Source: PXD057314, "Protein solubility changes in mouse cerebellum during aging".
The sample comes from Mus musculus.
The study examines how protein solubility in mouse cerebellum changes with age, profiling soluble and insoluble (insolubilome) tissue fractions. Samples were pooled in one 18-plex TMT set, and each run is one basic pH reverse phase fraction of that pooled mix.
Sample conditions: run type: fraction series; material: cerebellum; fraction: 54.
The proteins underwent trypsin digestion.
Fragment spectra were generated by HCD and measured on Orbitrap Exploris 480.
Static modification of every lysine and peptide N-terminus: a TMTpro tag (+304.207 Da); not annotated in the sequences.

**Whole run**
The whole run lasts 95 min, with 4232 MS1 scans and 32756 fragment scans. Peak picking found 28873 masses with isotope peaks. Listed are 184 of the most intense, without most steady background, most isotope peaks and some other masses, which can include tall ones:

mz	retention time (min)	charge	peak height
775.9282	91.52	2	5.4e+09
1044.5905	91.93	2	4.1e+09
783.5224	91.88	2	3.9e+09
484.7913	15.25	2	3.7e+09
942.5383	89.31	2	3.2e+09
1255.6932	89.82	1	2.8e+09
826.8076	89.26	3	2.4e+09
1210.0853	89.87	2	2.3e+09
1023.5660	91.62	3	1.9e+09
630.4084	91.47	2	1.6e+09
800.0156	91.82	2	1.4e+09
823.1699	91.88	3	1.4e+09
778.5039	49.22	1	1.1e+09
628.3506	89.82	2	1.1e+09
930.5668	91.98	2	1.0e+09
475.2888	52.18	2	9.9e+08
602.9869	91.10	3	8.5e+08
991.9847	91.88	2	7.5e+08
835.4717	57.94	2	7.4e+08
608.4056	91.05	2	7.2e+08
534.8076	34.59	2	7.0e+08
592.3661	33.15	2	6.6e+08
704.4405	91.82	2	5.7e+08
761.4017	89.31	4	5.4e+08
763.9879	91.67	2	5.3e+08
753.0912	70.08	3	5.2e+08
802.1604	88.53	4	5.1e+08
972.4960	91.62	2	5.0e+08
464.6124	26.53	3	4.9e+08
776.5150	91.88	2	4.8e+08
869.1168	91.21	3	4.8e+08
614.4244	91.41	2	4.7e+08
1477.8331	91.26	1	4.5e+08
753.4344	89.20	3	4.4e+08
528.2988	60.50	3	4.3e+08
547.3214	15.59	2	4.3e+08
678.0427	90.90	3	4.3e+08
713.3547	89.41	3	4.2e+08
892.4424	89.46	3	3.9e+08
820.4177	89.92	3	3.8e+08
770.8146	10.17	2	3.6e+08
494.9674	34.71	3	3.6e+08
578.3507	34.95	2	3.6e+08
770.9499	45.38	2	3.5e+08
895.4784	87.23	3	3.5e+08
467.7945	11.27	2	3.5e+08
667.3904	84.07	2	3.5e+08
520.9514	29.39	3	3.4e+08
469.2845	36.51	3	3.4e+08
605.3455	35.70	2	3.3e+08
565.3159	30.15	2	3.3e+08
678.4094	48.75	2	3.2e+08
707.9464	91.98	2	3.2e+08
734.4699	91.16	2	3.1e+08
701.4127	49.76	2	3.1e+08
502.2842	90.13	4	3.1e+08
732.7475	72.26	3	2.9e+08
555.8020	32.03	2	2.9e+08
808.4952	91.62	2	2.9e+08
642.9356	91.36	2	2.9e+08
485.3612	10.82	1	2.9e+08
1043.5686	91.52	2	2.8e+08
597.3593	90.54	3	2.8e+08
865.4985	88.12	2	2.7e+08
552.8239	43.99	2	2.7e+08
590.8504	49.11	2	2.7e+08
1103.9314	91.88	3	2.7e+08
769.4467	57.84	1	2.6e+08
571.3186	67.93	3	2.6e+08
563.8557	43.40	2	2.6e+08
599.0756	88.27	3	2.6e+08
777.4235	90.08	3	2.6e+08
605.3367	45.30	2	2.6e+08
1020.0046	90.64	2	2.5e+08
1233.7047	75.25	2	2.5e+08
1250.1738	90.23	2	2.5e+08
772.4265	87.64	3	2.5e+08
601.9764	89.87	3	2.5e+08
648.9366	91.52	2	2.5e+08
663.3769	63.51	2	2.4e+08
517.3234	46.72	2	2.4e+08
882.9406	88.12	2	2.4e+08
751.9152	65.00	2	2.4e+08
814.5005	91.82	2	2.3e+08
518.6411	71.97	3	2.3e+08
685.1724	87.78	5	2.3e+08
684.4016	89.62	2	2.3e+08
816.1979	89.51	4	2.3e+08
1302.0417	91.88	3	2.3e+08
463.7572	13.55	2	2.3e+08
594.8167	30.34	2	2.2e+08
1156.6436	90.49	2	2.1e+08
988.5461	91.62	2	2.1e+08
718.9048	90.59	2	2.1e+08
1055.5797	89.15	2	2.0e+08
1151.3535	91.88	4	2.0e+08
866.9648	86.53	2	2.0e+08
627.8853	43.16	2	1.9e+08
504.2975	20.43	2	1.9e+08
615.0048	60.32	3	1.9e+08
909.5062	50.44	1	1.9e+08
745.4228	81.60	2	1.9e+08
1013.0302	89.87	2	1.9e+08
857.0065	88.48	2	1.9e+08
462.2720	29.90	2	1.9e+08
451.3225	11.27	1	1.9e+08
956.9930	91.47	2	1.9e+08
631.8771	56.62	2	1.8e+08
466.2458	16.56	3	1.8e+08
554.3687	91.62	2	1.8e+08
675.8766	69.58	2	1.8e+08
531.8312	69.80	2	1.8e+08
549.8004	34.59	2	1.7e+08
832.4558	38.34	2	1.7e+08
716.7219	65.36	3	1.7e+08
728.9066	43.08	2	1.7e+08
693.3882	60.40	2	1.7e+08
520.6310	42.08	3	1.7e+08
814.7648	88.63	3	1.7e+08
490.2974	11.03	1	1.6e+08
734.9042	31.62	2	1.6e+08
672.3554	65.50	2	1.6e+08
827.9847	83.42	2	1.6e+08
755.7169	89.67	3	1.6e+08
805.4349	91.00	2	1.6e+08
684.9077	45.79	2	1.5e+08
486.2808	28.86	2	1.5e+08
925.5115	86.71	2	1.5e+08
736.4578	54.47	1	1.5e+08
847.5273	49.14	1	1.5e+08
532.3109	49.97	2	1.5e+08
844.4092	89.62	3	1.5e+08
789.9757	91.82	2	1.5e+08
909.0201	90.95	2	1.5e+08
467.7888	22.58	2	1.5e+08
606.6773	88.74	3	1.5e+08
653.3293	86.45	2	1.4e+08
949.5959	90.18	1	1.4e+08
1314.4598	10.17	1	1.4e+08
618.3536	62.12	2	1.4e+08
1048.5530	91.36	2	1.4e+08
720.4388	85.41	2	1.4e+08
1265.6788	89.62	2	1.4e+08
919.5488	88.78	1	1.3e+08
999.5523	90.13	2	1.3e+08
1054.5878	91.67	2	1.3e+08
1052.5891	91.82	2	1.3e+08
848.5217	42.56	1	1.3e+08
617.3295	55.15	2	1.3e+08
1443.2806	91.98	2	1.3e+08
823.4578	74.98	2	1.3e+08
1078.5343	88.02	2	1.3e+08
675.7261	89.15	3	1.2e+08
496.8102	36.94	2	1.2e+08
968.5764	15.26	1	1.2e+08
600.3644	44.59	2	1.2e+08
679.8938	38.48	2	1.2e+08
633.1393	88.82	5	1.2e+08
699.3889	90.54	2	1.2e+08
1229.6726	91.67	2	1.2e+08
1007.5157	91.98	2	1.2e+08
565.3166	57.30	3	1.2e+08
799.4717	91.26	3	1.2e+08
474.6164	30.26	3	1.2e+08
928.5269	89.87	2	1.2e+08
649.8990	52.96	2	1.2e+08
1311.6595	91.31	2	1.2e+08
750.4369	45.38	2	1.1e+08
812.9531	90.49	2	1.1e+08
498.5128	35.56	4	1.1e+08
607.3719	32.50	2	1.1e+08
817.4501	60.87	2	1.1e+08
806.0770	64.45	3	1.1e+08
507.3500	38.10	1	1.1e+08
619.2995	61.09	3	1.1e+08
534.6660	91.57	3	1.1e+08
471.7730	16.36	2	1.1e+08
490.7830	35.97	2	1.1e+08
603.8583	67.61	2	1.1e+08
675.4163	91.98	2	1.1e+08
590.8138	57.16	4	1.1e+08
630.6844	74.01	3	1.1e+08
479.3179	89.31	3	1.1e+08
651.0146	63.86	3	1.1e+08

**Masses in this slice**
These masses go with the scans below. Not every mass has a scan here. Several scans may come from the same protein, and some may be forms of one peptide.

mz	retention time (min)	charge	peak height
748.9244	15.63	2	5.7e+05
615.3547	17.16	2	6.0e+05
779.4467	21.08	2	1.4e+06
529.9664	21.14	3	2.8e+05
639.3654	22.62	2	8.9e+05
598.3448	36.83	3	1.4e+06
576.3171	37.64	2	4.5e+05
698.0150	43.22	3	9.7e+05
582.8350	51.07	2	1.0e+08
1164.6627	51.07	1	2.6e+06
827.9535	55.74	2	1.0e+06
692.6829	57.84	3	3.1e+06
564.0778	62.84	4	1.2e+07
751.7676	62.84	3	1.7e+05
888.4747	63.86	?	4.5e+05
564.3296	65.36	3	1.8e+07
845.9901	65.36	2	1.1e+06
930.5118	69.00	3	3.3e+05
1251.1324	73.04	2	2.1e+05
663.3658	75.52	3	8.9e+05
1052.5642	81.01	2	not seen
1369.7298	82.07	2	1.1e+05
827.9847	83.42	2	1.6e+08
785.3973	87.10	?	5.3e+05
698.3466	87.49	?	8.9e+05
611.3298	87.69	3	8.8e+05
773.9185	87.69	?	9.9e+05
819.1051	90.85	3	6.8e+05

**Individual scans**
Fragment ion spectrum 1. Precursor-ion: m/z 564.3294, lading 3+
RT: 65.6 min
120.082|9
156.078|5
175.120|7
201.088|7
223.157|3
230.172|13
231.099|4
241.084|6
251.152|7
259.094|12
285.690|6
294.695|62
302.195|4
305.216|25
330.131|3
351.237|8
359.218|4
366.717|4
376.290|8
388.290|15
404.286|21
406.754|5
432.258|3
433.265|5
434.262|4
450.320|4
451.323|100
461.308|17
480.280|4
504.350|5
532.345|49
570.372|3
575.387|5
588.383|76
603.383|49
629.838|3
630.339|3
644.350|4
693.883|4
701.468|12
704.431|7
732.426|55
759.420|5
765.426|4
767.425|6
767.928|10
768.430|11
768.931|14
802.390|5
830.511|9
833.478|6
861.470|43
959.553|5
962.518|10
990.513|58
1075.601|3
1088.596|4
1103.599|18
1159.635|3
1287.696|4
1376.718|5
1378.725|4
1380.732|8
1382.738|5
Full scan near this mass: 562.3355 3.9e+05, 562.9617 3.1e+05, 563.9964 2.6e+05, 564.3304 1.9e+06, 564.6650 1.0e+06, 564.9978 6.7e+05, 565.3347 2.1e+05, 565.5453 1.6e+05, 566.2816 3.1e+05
Top hit: VGAAEEELHK
Match confidence: 99%
Ion assignments:
| m/z | ion |
|---|---|
| 201.088 | internal AE |
| 223.157 | internal LH-CO |
| 231.099 | internal EE-CO |
| 241.084 | internal EE-H2O |
| 251.152 | internal LH |
| 259.094 | internal EE |
| 294.695 | y2²⁺ |
| 305.216 | whole tag |
| 330.131 | internal AEE |
| 351.237 | y3²⁺ |
| 376.290 | a1 |
| 404.286 | b1 |
| 406.754 | y4-H2O²⁺ |
| 451.323 | y1 |
| 461.308 | b2 |
| 480.280 | y5²⁺ |
| 504.350 | a3 |
| 532.345 | b3 |
| 570.372 | y2-H2O |
| 575.387 | a4 |
| 588.383 | y2 |
| 603.383 | b4 |
| 644.350 | y9²⁺ |
| 701.468 | y3 |
| 704.431 | a5 |
| 732.426 | b5 |
| 830.511 | y4 |
| 833.478 | a6 |
| 861.470 | b6 |
| 959.553 | y5 |
| 962.518 | a7 |
| 990.513 | b7 |
| 1075.601 | a8 |
| 1088.596 | y6 |
| 1103.599 | b8 |
| 1159.635 | y7 |
| 1287.696 | y9 |

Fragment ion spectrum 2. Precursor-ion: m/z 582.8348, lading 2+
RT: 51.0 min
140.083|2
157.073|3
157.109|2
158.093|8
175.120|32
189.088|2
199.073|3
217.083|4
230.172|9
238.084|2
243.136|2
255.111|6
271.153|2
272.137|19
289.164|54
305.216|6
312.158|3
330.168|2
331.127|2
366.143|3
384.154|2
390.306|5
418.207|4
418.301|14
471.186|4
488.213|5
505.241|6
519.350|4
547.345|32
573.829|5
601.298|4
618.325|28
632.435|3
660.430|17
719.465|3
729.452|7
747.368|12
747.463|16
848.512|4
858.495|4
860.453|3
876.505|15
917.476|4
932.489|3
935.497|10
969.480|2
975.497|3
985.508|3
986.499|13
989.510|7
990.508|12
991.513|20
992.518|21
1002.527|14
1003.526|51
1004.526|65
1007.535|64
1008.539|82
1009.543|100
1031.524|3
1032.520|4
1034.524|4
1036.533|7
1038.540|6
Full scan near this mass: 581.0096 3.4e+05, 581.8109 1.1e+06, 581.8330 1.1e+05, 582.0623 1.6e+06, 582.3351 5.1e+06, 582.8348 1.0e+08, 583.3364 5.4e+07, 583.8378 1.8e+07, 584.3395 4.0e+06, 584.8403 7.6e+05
Top hit: LELSENR
Match confidence: 99%
Ion assignments:
| m/z | ion |
|---|---|
| 157.109 | y1-H2O |
| 158.093 | y1-NH3 |
| 175.120 | y1 |
| 271.153 | y2-H2O |
| 272.137 | y2-NH3 |
| 289.164 | y2 |
| 305.216 | whole tag |
| 312.158 | internal ELS-H2O |
| 330.168 | internal ELS |
| 331.127 | internal SEN |
| 390.306 | a1 |
| 418.207 | y3 |
| 418.301 | b1 |
| 488.213 | y4-NH3 |
| 505.241 | y4 |
| 519.350 | a2 |
| 547.345 | b2 |
| 573.829 | parent-H2O²⁺ |
| 601.298 | y5-NH3 |
| 618.325 | y5 |
| 632.435 | a3 |
| 660.430 | b3 |
| 719.465 | a4 |
| 729.452 | b4-H2O |
| 747.368 | y6 |
| 747.463 | b4 |
| 848.512 | a5 |
| 858.495 | b5-H2O |
| 876.505 | b5 |

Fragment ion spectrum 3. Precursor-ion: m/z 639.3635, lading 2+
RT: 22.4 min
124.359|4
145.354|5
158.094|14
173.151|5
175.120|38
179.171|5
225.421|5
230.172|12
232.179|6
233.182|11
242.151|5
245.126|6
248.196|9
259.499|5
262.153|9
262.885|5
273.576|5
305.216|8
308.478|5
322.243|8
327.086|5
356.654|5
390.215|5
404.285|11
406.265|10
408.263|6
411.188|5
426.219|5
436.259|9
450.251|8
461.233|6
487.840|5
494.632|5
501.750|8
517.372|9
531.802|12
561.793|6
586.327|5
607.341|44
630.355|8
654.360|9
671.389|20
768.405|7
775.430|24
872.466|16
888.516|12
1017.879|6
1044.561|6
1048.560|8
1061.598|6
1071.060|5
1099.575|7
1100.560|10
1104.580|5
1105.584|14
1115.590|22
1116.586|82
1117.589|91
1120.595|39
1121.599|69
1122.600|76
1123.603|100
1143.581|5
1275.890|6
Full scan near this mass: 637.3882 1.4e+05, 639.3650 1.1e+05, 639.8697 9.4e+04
Top hit: TSNPALQSR
Match confidence: 99%
Ion assignments:
| m/z | ion |
|---|---|
| 158.094 | y1-NH3 |
| 175.120 | y1 |
| 245.126 | y2-NH3 |
| 262.153 | y2 |
| 305.216 | whole tag |
| 390.215 | y3 |
| 406.265 | b1 |
| 607.341 | b3 |
| 630.355 | parent-H2O²⁺ |
| 654.360 | y6-NH3 |
| 671.389 | y6 |
| 768.405 | y7-NH3 |
| 775.430 | b5 |
| 872.466 | y8 |
| 888.516 | b6 |

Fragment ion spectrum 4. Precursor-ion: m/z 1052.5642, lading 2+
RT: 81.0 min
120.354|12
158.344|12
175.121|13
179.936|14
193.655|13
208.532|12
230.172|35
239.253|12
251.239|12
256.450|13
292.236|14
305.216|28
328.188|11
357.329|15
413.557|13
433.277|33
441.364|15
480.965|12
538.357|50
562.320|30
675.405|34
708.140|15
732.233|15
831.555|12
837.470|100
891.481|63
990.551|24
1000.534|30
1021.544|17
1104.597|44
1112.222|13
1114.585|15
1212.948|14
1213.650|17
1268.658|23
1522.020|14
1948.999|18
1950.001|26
Top hit: QELTDVNYPSDKS
Match confidence: 99%
Ion assignments:
| m/z | ion |
|---|---|
| 305.216 | whole tag |
| 433.277 | b1 |
| 538.357 | y2 |
| 562.320 | b2 |
| 675.405 | b3 |
| 837.470 | y5 |
| 891.481 | b5 |
| 990.551 | b6 |
| 1000.534 | y6 |
| 1104.597 | b7 |
| 1114.585 | y7 |
| 1213.650 | y8 |

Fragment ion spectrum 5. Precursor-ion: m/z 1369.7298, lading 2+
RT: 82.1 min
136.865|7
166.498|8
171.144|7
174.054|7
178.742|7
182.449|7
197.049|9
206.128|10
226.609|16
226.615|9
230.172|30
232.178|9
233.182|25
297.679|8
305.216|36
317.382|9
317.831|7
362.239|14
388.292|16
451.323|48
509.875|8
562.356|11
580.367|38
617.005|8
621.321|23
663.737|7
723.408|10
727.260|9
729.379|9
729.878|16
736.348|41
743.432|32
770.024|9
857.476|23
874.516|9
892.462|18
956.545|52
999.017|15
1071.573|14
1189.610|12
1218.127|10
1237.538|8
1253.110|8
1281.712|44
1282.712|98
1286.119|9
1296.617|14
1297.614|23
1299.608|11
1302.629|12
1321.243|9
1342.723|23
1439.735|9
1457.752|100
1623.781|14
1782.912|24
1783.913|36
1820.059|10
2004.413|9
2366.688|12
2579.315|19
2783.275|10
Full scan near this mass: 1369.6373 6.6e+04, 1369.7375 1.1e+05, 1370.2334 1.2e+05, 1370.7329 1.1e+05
Top hit: GGSDDSSKDPIDVNYEK
Match confidence: 99%
Ion assignments:
| m/z | ion |
|---|---|
| 305.216 | whole tag |
| 362.239 | b1 |
| 451.323 | y1 |
| 562.356 | y2-H2O |
| 580.367 | y2 |
| 621.321 | b4 |
| 729.379 | b9²⁺ |
| 729.878 | b9²⁺ iso1 |
| 736.348 | b5 |
| 743.432 | y3 |
| 857.476 | y4 |
| 956.545 | y5 |
| 1071.573 | y6 |
| 1281.712 | y8 |
| 1342.723 | b8 |
| 1439.735 | b9-H2O |
| 1457.752 | b9 |
| 1782.912 | b12 |
| 1783.913 | b12 iso1 |

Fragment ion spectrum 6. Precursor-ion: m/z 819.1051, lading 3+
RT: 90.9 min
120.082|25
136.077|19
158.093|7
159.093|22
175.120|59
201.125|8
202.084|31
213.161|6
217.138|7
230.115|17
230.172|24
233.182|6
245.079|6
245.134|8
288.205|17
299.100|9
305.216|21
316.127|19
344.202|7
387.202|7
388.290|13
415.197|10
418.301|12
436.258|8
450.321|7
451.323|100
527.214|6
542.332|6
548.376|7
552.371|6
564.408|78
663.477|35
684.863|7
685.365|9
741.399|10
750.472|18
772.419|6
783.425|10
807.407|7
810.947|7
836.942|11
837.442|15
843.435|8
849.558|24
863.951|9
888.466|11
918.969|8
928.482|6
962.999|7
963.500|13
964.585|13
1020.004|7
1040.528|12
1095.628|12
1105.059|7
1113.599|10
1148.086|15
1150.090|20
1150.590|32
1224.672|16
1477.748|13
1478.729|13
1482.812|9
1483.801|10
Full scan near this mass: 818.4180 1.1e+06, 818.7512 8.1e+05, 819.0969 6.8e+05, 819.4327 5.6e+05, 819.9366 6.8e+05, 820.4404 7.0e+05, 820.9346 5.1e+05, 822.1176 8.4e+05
Top hit: LYSDEQWVEVERTEVLR
Match confidence: 90%
Ion assignments:
| m/z | ion |
|---|---|
| 136.077 | immonium Y |
| 158.093 | y1-NH3 |
| 159.093 | immonium W |
| 175.120 | y1 |
| 288.205 | y2 |
| 305.216 | whole tag |
| 418.301 | b1 |
| 772.419 | y12²⁺ |
| 783.425 | b4 |
| 836.942 | y13²⁺ |
| 837.442 | y13²⁺ iso1 |
| 1040.528 | b6 |
| 1113.599 | y9-NH3 |

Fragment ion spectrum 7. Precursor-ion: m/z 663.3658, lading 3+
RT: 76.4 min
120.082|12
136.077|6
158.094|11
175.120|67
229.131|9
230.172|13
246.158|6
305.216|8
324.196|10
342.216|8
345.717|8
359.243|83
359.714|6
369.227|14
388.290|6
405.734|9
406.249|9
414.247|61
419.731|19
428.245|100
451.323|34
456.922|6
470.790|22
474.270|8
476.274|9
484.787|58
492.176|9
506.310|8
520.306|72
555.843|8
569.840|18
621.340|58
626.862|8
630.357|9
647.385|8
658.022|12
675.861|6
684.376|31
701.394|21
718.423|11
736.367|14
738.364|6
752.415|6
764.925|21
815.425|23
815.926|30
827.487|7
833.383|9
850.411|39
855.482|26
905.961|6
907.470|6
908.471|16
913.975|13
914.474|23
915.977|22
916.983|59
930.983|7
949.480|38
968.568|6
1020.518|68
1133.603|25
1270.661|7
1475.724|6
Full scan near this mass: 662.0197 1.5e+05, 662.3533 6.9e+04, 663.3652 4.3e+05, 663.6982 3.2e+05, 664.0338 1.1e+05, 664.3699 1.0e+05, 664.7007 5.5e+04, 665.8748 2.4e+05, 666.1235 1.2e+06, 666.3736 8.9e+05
Top hit: RGEAHLAVNDFDLAR
Match confidence: 99%
Ion assignments:
| m/z | ion |
|---|---|
| 120.082 | immonium F |
| 158.094 | y1-NH3 |
| 175.120 | y1 |
| 229.131 | y2-NH3 |
| 246.158 | y2 |
| 305.216 | whole tag |
| 324.196 | b3²⁺ |
| 342.216 | y3-NH3 |
| 359.243 | y3 |
| 359.714 | b4²⁺ |
| 419.731 | b5-NH3²⁺ |
| 428.245 | b5²⁺ |
| 474.270 | y4 |
| 476.274 | b6-NH3²⁺ |
| 484.787 | b6²⁺ |
| 492.176 | internal NDFD |
| 520.306 | b7²⁺ |
| 569.840 | b8²⁺ |
| 621.340 | y5 |
| 626.862 | b9²⁺ |
| 630.357 | b3-NH3 |
| 647.385 | b3 |
| 675.861 | b10-NH3²⁺ |
| 684.376 | b10²⁺ |
| 701.394 | b4-NH3 |
| 718.423 | b4 |
| 736.367 | y6 |
| 815.425 | b12²⁺ |
| 815.926 | b12²⁺ iso1 |
| 827.487 | a5 |
| 833.383 | y7-NH3 |
| 850.411 | y7 |
| 855.482 | b5 |
| 949.480 | y8 |
| 968.568 | b6 |
| 1020.518 | y9 |
| 1133.603 | y10 |
| 1270.661 | y11 |

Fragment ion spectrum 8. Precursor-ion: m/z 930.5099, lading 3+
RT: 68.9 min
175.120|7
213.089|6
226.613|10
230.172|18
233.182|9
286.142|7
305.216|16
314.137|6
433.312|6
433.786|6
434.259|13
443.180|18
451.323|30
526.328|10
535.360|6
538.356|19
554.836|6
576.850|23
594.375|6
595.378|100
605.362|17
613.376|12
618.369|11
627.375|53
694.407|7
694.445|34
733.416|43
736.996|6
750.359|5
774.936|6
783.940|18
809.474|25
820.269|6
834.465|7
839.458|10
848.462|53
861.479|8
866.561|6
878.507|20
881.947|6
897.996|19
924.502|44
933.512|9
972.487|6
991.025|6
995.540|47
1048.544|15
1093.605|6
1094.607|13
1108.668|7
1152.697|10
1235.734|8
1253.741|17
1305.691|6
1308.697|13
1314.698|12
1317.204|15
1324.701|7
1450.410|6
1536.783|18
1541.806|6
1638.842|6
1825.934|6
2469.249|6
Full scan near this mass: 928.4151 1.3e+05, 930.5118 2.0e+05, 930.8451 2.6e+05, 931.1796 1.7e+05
Top hit: EKGQTTPDTEVADDVGSK
Match confidence: 99%
Ion assignments:
| m/z | ion |
|---|---|
| 213.089 | internal PD |
| 286.142 | internal VAD |
| 305.216 | whole tag |
| 314.137 | internal TPD |
| 433.312 | y1-H2O |
| 433.786 | b2²⁺ |
| 434.259 | b1 |
| 443.180 | internal PDTE |
| 451.323 | y1 |
| 526.328 | b4²⁺ |
| 538.356 | y2 |
| 576.850 | b5²⁺ |
| 595.378 | y3 |
| 618.369 | b6-H2O²⁺ |
| 627.375 | b6²⁺ |
| 694.445 | y4 |
| 733.416 | b8²⁺ |
| 774.936 | b9-H2O²⁺ |
| 783.940 | b9²⁺ |
| 809.474 | y5 |
| 839.458 | b10-H2O²⁺ |
| 848.462 | b10²⁺ |
| 866.561 | b2 |
| 897.996 | b11²⁺ |
| 924.502 | y6 |
| 933.512 | b12²⁺ |
| 991.025 | b13²⁺ |
| 995.540 | y7 |
| 1048.544 | b14²⁺ |
| 1094.607 | y8 |
| 1152.697 | b5 |
| 1235.734 | b6-H2O |
| 1253.741 | b6 |
| 1324.701 | y10 |
| 1536.783 | y12 |

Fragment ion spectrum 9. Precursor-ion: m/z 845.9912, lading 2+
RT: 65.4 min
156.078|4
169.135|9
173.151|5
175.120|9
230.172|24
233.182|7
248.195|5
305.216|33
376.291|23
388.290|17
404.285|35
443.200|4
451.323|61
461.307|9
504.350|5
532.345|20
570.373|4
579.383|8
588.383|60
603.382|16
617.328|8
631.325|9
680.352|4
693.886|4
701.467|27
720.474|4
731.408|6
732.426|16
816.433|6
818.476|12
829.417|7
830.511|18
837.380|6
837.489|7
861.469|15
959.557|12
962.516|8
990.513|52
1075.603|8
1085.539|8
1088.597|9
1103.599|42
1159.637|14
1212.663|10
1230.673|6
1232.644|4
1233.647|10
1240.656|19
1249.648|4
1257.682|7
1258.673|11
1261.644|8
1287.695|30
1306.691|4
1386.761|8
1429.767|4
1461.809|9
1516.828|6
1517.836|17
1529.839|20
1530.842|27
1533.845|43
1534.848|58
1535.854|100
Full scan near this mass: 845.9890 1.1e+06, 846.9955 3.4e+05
Same neutral mass as scan 1, in a different charge state and at about the same time. Recurring here: that scan's y1, y2, y3, y4, y5, y6, y7 and y9.
Top hit: VGAAEEELHK
Match confidence: 99%
Ion assignments:
| m/z | ion |
|---|---|
| 305.216 | whole tag |
| 376.291 | a1 |
| 404.285 | b1 |
| 451.323 | y1 |
| 461.307 | b2 |
| 504.350 | a3 |
| 532.345 | b3 |
| 570.373 | y2-H2O |
| 588.383 | y2 |
| 603.382 | b4 |
| 701.467 | y3 |
| 732.426 | b5 |
| 830.511 | y4 |
| 861.469 | b6 |
| 959.557 | y5 |
| 962.516 | a7 |
| 990.513 | b7 |
| 1075.603 | a8 |
| 1088.597 | y6 |
| 1103.599 | b8 |
| 1159.637 | y7 |
| 1212.663 | y8-H2O |
| 1230.673 | y8 |
| 1240.656 | b9 |
| 1287.695 | y9 |

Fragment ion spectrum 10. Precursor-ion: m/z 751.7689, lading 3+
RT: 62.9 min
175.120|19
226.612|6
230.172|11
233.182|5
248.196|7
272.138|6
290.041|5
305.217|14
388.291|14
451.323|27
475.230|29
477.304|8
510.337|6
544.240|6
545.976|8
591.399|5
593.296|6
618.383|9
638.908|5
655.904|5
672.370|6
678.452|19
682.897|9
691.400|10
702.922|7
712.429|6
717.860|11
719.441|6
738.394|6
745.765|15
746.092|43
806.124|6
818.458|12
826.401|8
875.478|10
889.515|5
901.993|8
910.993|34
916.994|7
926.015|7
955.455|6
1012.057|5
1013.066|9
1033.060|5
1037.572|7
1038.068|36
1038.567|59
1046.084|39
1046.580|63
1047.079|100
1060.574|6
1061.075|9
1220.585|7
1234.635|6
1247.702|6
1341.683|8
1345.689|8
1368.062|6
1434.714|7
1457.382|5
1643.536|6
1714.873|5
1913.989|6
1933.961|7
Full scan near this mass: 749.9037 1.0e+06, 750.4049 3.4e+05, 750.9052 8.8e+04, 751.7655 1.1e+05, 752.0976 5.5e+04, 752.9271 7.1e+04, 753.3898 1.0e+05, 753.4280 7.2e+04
Top hit: VVDRDSEEAEVIRK
Match confidence: 90%
Ion assignments:
| m/z | ion |
|---|---|
| 305.217 | whole tag |
| 451.323 | y1 |
| 510.337 | y6²⁺ |
| 545.976 | y11³⁺ |
| 618.383 | b3 |
| 682.897 | y9²⁺ |
| 717.860 | b10²⁺ |
| 745.765 | parent-H2O³⁺ |
| 746.092 | parent-NH3³⁺ |
| 818.458 | y11²⁺ |
| 889.515 | b5 |
| 901.993 | b13²⁺ |
| 916.994 | y13-NH3²⁺ |
| 1234.635 | b8 |
| 1434.714 | b10 |

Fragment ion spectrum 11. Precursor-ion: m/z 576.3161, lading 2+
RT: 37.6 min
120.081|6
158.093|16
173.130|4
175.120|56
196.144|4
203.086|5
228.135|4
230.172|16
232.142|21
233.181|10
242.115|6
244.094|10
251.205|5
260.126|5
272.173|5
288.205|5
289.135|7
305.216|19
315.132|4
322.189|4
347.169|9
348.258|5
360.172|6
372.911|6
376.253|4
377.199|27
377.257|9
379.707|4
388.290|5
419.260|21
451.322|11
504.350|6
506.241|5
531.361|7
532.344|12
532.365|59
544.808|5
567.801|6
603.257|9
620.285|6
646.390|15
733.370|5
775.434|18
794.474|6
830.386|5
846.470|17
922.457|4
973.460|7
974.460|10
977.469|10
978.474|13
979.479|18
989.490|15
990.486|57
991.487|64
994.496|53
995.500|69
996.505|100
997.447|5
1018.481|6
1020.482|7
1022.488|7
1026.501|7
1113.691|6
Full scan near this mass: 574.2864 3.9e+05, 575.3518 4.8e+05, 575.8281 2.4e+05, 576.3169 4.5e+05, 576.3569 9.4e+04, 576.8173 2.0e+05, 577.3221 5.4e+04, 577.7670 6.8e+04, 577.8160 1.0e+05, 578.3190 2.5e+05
Top hit: NINEAMR
Match confidence: 99%
Ion assignments:
| m/z | ion |
|---|---|
| 158.093 | y1-NH3 |
| 175.120 | y1 |
| 289.135 | y2-NH3 |
| 305.216 | whole tag |
| 315.132 | internal NEA |
| 360.172 | y3-NH3 |
| 377.199 | y3 |
| 419.260 | b1 |
| 504.350 | a2 |
| 506.241 | y4 |
| 532.344 | b2 |
| 567.801 | parent-NH3²⁺ |
| 603.257 | y5-NH3 |
| 620.285 | y5 |
| 646.390 | b3 |
| 733.370 | y6 |
| 775.434 | b4 |
| 846.470 | b5 |

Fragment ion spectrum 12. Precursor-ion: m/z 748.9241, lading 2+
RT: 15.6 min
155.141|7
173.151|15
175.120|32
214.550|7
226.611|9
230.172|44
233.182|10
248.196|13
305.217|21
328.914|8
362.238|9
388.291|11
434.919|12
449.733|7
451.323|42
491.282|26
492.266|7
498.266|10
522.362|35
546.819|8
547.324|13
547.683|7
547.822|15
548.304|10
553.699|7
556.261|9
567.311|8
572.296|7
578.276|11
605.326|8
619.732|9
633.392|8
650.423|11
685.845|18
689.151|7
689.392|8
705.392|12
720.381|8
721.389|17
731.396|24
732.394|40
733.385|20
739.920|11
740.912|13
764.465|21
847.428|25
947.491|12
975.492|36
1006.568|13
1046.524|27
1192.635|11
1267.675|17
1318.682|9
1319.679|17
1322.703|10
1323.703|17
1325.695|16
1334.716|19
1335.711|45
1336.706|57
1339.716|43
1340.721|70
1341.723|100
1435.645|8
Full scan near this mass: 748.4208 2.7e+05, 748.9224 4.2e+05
Top hit: GEGGQNQAK
Match confidence: 99%
Ion assignments:
| m/z | ion |
|---|---|
| 305.217 | whole tag |
| 362.238 | b1 |
| 451.323 | y1 |
| 491.282 | b2 |
| 522.362 | y2 |
| 548.304 | b3 |
| 605.326 | b4 |
| 633.392 | y3-NH3 |
| 650.423 | y3 |
| 705.392 | a5 |
| 733.385 | b5 |
| 739.920 | parent-H2O²⁺ |
| 764.465 | y4 |
| 847.428 | b6 |
| 947.491 | a7 |
| 975.492 | b7 |
| 1006.568 | y7 |
| 1046.524 | b8 |

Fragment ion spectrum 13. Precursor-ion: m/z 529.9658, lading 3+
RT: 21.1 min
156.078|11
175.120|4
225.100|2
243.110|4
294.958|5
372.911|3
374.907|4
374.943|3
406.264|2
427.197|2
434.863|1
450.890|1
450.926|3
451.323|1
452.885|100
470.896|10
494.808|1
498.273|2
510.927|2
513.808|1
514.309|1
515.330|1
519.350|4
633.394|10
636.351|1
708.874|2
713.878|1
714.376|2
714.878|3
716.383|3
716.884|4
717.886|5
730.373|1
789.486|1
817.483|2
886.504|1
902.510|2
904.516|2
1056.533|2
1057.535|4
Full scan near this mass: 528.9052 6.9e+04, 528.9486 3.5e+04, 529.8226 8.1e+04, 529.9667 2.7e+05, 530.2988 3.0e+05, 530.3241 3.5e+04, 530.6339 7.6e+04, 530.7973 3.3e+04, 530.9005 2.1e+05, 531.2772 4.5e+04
Top hit: ARPAASPAMNAAR
Match confidence: 90%
Ion assignments:
| m/z | ion |
|---|---|
| 175.120 | y1 |
| 513.808 | b8²⁺ |
| 514.309 | b8²⁺ iso1 |
| 515.330 | b2-NH3 |
| 636.351 | b10²⁺ |
| 730.373 | y7 |
| 1056.533 | y11 |

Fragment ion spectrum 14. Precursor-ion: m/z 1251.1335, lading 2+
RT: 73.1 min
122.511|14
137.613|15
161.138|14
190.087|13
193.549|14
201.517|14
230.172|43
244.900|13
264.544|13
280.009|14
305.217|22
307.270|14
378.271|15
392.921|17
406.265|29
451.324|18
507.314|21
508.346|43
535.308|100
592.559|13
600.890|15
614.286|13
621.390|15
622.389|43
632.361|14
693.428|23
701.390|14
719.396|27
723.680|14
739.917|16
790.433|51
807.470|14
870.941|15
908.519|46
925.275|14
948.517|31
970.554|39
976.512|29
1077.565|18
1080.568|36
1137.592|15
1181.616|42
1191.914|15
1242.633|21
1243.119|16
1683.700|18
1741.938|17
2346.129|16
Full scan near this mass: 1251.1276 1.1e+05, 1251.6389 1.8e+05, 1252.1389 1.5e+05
Top hit: TEPSAWTQDTGDTNANGK
Match confidence: 99%
Ion assignments:
| m/z | ion |
|---|---|
| 305.217 | whole tag |
| 378.271 | a1 |
| 406.265 | b1 |
| 451.324 | y1 |
| 507.314 | a2 |
| 508.346 | y2 |
| 535.308 | b2 |
| 622.389 | y3 |
| 632.361 | b3 |
| 693.428 | y4 |
| 701.390 | b4-H2O |
| 719.396 | b4 |
| 790.433 | b5 |
| 807.470 | y5 |
| 908.519 | y6 |
| 948.517 | a6 |
| 976.512 | b6 |
| 1077.565 | b7 |
| 1080.568 | y8 |
| 1181.616 | y9 |

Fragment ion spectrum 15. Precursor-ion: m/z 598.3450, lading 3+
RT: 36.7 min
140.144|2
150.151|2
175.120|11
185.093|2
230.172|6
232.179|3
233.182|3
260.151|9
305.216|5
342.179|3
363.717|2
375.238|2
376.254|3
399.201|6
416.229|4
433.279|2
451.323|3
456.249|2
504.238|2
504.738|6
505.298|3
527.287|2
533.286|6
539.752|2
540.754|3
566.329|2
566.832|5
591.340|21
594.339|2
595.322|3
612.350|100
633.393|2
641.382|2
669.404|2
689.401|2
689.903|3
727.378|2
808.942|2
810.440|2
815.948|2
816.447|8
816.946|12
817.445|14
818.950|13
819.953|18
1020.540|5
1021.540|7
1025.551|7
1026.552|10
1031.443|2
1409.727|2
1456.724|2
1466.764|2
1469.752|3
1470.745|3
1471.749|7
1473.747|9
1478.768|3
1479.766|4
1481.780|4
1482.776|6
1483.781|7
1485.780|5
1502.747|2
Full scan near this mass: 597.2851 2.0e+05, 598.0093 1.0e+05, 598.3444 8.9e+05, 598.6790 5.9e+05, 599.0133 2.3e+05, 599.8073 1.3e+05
Top hit: AEKEDPVGPSR
Match confidence: 99%
Ion assignments:
| m/z | ion |
|---|---|
| 175.120 | y1 |
| 185.093 | internal PS |
| 305.216 | whole tag |
| 342.179 | y3-NH3 |
| 376.254 | b1 |
| 399.201 | y4-NH3 |
| 416.229 | y4 |
| 505.298 | b2 |
| 591.340 | b5²⁺ |
| 594.339 | y6-H2O |
| 595.322 | y6-NH3 |
| 612.350 | y6 |
| 689.401 | b7²⁺ |
| 689.903 | b7²⁺ iso1 |
| 727.378 | y7 |

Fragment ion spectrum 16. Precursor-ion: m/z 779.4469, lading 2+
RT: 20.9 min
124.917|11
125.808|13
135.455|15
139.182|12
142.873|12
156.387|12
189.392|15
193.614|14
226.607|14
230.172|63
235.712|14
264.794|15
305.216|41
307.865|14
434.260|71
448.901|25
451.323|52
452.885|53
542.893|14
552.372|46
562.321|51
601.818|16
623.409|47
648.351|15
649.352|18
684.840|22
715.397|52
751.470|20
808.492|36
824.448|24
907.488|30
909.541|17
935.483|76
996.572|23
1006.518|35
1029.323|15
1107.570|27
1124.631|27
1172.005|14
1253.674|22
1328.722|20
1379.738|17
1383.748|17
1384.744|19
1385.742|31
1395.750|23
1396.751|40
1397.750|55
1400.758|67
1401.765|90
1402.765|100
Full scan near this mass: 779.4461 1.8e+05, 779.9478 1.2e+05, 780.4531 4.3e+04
Top hit: EQSTGQATK
Match confidence: 99%
Ion assignments:
| m/z | ion |
|---|---|
| 305.216 | whole tag |
| 434.260 | b1 |
| 451.323 | y1 |
| 552.372 | y2 |
| 562.321 | b2 |
| 623.409 | y3 |
| 649.352 | b3 |
| 751.470 | y4 |
| 808.492 | y5 |
| 907.488 | a6 |
| 909.541 | y6 |
| 935.483 | b6 |
| 996.572 | y7 |
| 1006.518 | b7 |
| 1107.570 | b8 |
| 1124.631 | y8 |

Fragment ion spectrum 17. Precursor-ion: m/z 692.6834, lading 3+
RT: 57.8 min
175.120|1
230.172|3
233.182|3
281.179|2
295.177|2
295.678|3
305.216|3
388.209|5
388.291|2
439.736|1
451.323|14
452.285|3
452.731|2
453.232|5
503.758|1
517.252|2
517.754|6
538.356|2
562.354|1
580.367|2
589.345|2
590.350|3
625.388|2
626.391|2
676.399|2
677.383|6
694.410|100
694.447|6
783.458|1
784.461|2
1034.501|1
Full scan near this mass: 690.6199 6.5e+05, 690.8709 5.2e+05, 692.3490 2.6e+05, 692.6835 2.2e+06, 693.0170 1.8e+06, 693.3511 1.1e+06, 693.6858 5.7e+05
Top hit: FHADEEMEGTSSK
Match confidence: 99%
Ion assignments:
| m/z | ion |
|---|---|
| 295.177 | b2²⁺ |
| 305.216 | whole tag |
| 388.209 | b4²⁺ |
| 451.323 | y1 |
| 452.285 | b1 |
| 452.731 | b5²⁺ |
| 517.252 | b6²⁺ |
| 538.356 | y2 |
| 589.345 | b2 |
| 625.388 | y3 |
| 783.458 | y5 |

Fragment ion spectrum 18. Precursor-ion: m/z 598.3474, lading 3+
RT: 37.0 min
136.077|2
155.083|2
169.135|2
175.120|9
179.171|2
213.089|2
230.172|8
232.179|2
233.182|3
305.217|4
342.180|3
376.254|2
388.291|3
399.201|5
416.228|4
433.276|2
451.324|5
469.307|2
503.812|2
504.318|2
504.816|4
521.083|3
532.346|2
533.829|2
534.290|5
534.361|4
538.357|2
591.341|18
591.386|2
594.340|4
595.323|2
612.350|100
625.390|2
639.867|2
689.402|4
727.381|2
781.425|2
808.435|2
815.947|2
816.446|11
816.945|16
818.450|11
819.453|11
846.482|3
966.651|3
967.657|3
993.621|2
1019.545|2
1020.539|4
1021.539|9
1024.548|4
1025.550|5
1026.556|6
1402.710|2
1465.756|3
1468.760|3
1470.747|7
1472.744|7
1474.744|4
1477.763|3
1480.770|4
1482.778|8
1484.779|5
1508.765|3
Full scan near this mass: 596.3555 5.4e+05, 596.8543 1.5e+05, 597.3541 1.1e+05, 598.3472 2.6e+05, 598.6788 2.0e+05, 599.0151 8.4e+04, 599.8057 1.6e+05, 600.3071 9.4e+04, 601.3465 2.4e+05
The same precursor as scan 15 and at about the same time. Recurring here: that scan's b1, b5²⁺, b7²⁺, y1, y4, y6 and y7.
Top hit: AEKEDPVGPSR
Match confidence: 98%
Ion assignments:
| m/z | ion |
|---|---|
| 155.083 | internal GP |
| 175.120 | y1 |
| 213.089 | internal DP |
| 305.217 | whole tag |
| 342.180 | y3-NH3 |
| 376.254 | b1 |
| 399.201 | y4-NH3 |
| 416.228 | y4 |
| 469.307 | b3²⁺ |
| 533.829 | b4²⁺ |
| 591.341 | b5²⁺ |
| 594.340 | y6-H2O |
| 595.323 | y6-NH3 |
| 612.350 | y6 |
| 639.867 | b6²⁺ |
| 689.402 | b7²⁺ |
| 727.381 | y7 |

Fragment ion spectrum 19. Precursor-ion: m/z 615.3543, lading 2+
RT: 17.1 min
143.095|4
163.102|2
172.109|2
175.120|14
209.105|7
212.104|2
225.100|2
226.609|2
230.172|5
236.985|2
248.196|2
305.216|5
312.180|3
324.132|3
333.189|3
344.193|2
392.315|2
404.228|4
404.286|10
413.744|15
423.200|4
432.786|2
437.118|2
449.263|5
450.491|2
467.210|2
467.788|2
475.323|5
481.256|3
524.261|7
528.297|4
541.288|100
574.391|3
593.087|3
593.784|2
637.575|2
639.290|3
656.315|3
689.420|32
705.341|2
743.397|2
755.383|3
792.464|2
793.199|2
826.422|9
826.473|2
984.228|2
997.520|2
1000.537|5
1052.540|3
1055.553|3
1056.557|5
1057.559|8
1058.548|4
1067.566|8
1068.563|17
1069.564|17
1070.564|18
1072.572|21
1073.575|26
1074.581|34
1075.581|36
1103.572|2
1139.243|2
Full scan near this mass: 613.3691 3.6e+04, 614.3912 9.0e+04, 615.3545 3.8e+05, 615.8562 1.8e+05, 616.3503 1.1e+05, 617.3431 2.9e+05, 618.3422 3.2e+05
Top hit: VAVDHATGR
Match confidence: 99%
Ion assignments:
| m/z | ion |
|---|---|
| 175.120 | y1 |
| 209.105 | internal HA |
| 305.216 | whole tag |
| 324.132 | internal DHA |
| 333.189 | y3 |
| 404.228 | y4 |
| 404.286 | b1 |
| 413.744 | b5²⁺ |
| 423.200 | internal AVDH |
| 449.263 | b6²⁺ |
| 475.323 | b2 |
| 524.261 | y5-NH3 |
| 528.297 | b8²⁺ |
| 541.288 | y5 |
| 574.391 | b3 |
| 639.290 | y6-NH3 |
| 656.315 | y6 |
| 689.420 | b4 |
| 755.383 | y7 |
| 826.422 | y8 |
| 826.473 | b5 |

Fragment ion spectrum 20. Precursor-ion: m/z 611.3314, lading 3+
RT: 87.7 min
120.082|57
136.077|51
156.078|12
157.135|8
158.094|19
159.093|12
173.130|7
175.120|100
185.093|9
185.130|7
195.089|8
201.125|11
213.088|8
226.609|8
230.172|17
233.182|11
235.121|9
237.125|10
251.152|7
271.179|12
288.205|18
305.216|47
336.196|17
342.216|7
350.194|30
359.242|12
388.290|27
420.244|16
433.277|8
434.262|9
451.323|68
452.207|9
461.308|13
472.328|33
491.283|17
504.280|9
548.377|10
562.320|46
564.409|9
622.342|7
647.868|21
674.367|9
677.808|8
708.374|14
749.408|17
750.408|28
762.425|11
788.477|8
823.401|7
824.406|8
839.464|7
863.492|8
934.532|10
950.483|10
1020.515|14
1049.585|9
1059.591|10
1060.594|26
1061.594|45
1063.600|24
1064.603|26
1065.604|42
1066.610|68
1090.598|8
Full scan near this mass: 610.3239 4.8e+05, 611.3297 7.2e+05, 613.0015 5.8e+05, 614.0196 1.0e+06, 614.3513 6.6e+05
Against scan 7, this peptide measures about 156.10 Da lighter. Recurring here: that scan's y1, y3 and y9. Moved by the same mass, divided by the ion's charge: scan 7's b3 to 491.283 (b2 here), b4 to 562.320 (b3 here), b5²⁺ to 350.194 (b4²⁺ here).
Top hit: GEAHLAVNDFDLAR
Match confidence: 85%
Close rivals: none of these - 15%
Ion assignments:
| m/z | ion |
|---|---|
| 120.082 | immonium F |
| 158.094 | y1-NH3 |
| 175.120 | y1 |
| 305.216 | whole tag |
| 342.216 | y3-NH3 |
| 350.194 | b4²⁺ |
| 359.242 | y3 |
| 491.283 | b2 |
| 562.320 | b3 |
| 1020.515 | y9 |

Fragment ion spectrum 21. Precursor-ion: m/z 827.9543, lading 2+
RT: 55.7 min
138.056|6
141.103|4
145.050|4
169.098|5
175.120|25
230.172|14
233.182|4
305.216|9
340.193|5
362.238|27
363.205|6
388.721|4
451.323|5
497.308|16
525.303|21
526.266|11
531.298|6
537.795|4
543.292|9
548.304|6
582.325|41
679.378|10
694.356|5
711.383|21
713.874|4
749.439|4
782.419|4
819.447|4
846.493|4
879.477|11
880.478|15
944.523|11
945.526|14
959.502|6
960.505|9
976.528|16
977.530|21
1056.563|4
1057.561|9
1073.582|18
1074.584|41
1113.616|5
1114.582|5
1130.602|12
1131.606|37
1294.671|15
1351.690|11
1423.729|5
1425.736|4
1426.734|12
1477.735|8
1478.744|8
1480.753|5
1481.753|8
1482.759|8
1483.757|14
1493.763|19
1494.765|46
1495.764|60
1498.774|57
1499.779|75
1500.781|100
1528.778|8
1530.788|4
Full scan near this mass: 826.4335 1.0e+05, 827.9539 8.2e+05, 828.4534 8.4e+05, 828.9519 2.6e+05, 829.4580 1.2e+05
Top hit: GYGPPPAPAPAAER
Match confidence: 99%
Ion assignments:
| m/z | ion |
|---|---|
| 175.120 | y1 |
| 305.216 | whole tag |
| 362.238 | b1 |
| 363.205 | internal PPPA |
| 497.308 | a2 |
| 525.303 | b2 |
| 526.266 | y5-NH3 |
| 531.298 | internal PPPAPA |
| 543.292 | y5 |
| 582.325 | b3 |
| 679.378 | b4 |
| 694.356 | y7-NH3 |
| 711.383 | y7 |
| 782.419 | y8 |
| 819.447 | parent-NH3²⁺ |
| 879.477 | y9 |
| 944.523 | b7 |
| 959.502 | y10-NH3 |
| 976.528 | y10 |
| 1056.563 | y11-NH3 |
| 1073.582 | y11 |
| 1130.602 | y12 |

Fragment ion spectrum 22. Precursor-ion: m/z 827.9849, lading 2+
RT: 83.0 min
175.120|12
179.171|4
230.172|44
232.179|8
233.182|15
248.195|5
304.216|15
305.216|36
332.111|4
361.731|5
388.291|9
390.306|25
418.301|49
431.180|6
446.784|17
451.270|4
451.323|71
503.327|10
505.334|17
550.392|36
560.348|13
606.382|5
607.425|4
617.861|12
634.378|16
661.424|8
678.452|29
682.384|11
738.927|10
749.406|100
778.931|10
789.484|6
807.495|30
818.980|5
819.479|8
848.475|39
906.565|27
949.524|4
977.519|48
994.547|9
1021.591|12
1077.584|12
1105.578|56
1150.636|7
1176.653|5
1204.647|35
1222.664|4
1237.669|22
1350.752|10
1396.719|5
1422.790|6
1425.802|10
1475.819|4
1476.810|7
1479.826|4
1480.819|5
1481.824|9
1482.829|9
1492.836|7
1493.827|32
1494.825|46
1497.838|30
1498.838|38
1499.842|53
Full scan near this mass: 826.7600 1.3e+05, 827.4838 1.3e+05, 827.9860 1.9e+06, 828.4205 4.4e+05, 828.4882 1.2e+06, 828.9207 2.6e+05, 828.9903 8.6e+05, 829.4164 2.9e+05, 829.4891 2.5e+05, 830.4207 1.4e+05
Top hit: LSEDVEQVK
Match confidence: 99%
Ion assignments:
| m/z | ion |
|---|---|
| 305.216 | whole tag |
| 332.111 | internal SED |
| 390.306 | a1 |
| 418.301 | b1 |
| 431.180 | internal SEDV |
| 451.323 | y1 |
| 505.334 | b2 |
| 550.392 | y2 |
| 606.382 | a3 |
| 634.378 | b3 |
| 661.424 | y3-NH3 |
| 678.452 | y3 |
| 749.406 | b4 |
| 789.484 | y4-H2O |
| 807.495 | y4 |
| 818.980 | parent-H2O²⁺ |
| 819.479 | parent-NH3²⁺ |
| 848.475 | b5 |
| 906.565 | y5 |
| 949.524 | a6 |
| 977.519 | b6 |
| 1021.591 | y6 |
| 1077.584 | a7 |
| 1105.578 | b7 |
| 1150.636 | y7 |
| 1176.653 | a8 |
| 1204.647 | b8 |
| 1237.669 | y8 |

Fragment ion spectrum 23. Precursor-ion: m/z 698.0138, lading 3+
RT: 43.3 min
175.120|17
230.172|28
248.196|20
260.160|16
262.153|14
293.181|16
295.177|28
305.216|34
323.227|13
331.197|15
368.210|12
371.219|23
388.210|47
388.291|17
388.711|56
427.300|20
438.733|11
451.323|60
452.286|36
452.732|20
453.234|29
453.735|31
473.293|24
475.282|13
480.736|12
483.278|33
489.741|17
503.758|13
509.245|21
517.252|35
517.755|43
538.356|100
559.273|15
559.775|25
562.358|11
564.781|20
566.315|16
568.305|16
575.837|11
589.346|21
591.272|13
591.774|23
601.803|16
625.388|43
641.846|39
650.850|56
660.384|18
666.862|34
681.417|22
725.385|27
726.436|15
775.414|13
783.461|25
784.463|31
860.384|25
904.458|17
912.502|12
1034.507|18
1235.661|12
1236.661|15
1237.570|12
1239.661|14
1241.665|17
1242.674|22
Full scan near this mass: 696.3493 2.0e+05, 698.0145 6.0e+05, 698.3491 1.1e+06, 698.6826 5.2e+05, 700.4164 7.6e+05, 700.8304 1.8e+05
Against scan 17, this peptide measures about 15.99 Da heavier. Recurring here: that scan's b2²⁺, b4²⁺, b5²⁺, b6²⁺, y1, y2, y3 and y5.
Top hit: FHADEEM(ox)EGTSSK
Match confidence: 99%
Ion assignments:
| m/z | ion |
|---|---|
| 295.177 | b2²⁺ |
| 305.216 | whole tag |
| 388.210 | b4²⁺ |
| 451.323 | y1 |
| 452.286 | b1 |
| 452.732 | b5²⁺ |
| 517.252 | b6²⁺ |
| 517.755 | b6²⁺ iso1 |
| 538.356 | y2 |
| 589.346 | b2 |
| 625.388 | y3 |
| 660.384 | b3 |
| 726.436 | y4 |
| 775.414 | b4 |
| 783.461 | y5 |
| 904.458 | b5 |
| 912.502 | y6 |

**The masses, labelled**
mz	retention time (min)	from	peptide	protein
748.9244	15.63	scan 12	GEGGQNQAK	Rrbp1
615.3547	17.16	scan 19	VAVDHATGR	Nhlrc2
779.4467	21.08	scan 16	EQSTGQATK	Cpne6
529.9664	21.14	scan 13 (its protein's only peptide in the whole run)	ARPAASPAMNAAR	Prpsap1 (rests on one peptide)
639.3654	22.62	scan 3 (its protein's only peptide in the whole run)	TSNPALQSR	Mrtfb (rests on one peptide)
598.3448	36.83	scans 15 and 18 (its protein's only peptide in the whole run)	AEKEDPVGPSR	Ift43 (rests on one peptide)
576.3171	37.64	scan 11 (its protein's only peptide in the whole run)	NINEAMR	Rab29 (rests on one peptide)
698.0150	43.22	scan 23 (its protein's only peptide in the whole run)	FHADEEM(ox)EGTSSK	Prex1 (rests on one peptide)
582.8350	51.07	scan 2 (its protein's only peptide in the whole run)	LELSENR	Anp32a (or a close relative) (rests on one peptide)
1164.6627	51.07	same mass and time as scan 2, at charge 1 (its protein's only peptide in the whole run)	LELSENR	Anp32a (or a close relative) (rests on one peptide)
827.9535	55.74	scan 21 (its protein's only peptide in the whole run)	GYGPPPAPAPAAER	Mtcl2 (rests on one peptide)
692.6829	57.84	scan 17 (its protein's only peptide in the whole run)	FHADEEMEGTSSK	Prex1 (rests on one peptide)
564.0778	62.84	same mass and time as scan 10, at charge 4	VVDRDSEEAEVIRK	Parp1
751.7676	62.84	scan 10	VVDRDSEEAEVIRK	Parp1
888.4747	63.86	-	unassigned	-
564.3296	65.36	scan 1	VGAAEEELHK	Rrbp1
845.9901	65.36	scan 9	VGAAEEELHK	Rrbp1
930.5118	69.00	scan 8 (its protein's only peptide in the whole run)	EKGQTTPDTEVADDVGSK	Drp2 (rests on one peptide)
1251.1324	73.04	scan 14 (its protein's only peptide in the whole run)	TEPSAWTQDTGDTNANGK	Mtdh (rests on one peptide)
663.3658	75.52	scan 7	RGEAHLAVNDFDLAR	Fkbp4
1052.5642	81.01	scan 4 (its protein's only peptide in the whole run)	QELTDVNYPSDKS	Sirt1 (rests on one peptide)
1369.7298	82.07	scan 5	GGSDDSSKDPIDVNYEK	Parp1
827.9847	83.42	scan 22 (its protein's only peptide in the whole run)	LSEDVEQVK	Stx1b (rests on one peptide)
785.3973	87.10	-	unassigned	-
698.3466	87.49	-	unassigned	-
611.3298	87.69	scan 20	GEAHLAVNDFDLAR	Fkbp4
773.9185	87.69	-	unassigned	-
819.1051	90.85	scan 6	LYSDEQWVEVERTEVLR	Cpne6

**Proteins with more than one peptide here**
- Scans 1, 9 and 12: 2 peptides of Ribosome-binding protein 1 (Rrbp1, Q99PL5). These scans cover residues 261-269 and 1359-1368 of its 1605 residues.
- Scans 5 and 10: 2 peptides of Poly [ADP-ribose] polymerase 1 (Parp1, P11103). These scans cover residues 779-795 and 802-815 of its 1013 residues.
- Scans 6 and 16: 2 peptides of Copine-6 (Cpne6, Q9Z140). These scans cover residues 48-64 and 426-434 of its 557 residues.
- Scans 7 and 20: 2 peptides of Peptidyl-prolyl cis-trans isomerase FKBP4 (Fkbp4, P30416). These scans cover residues 359-373 of its 458 residues.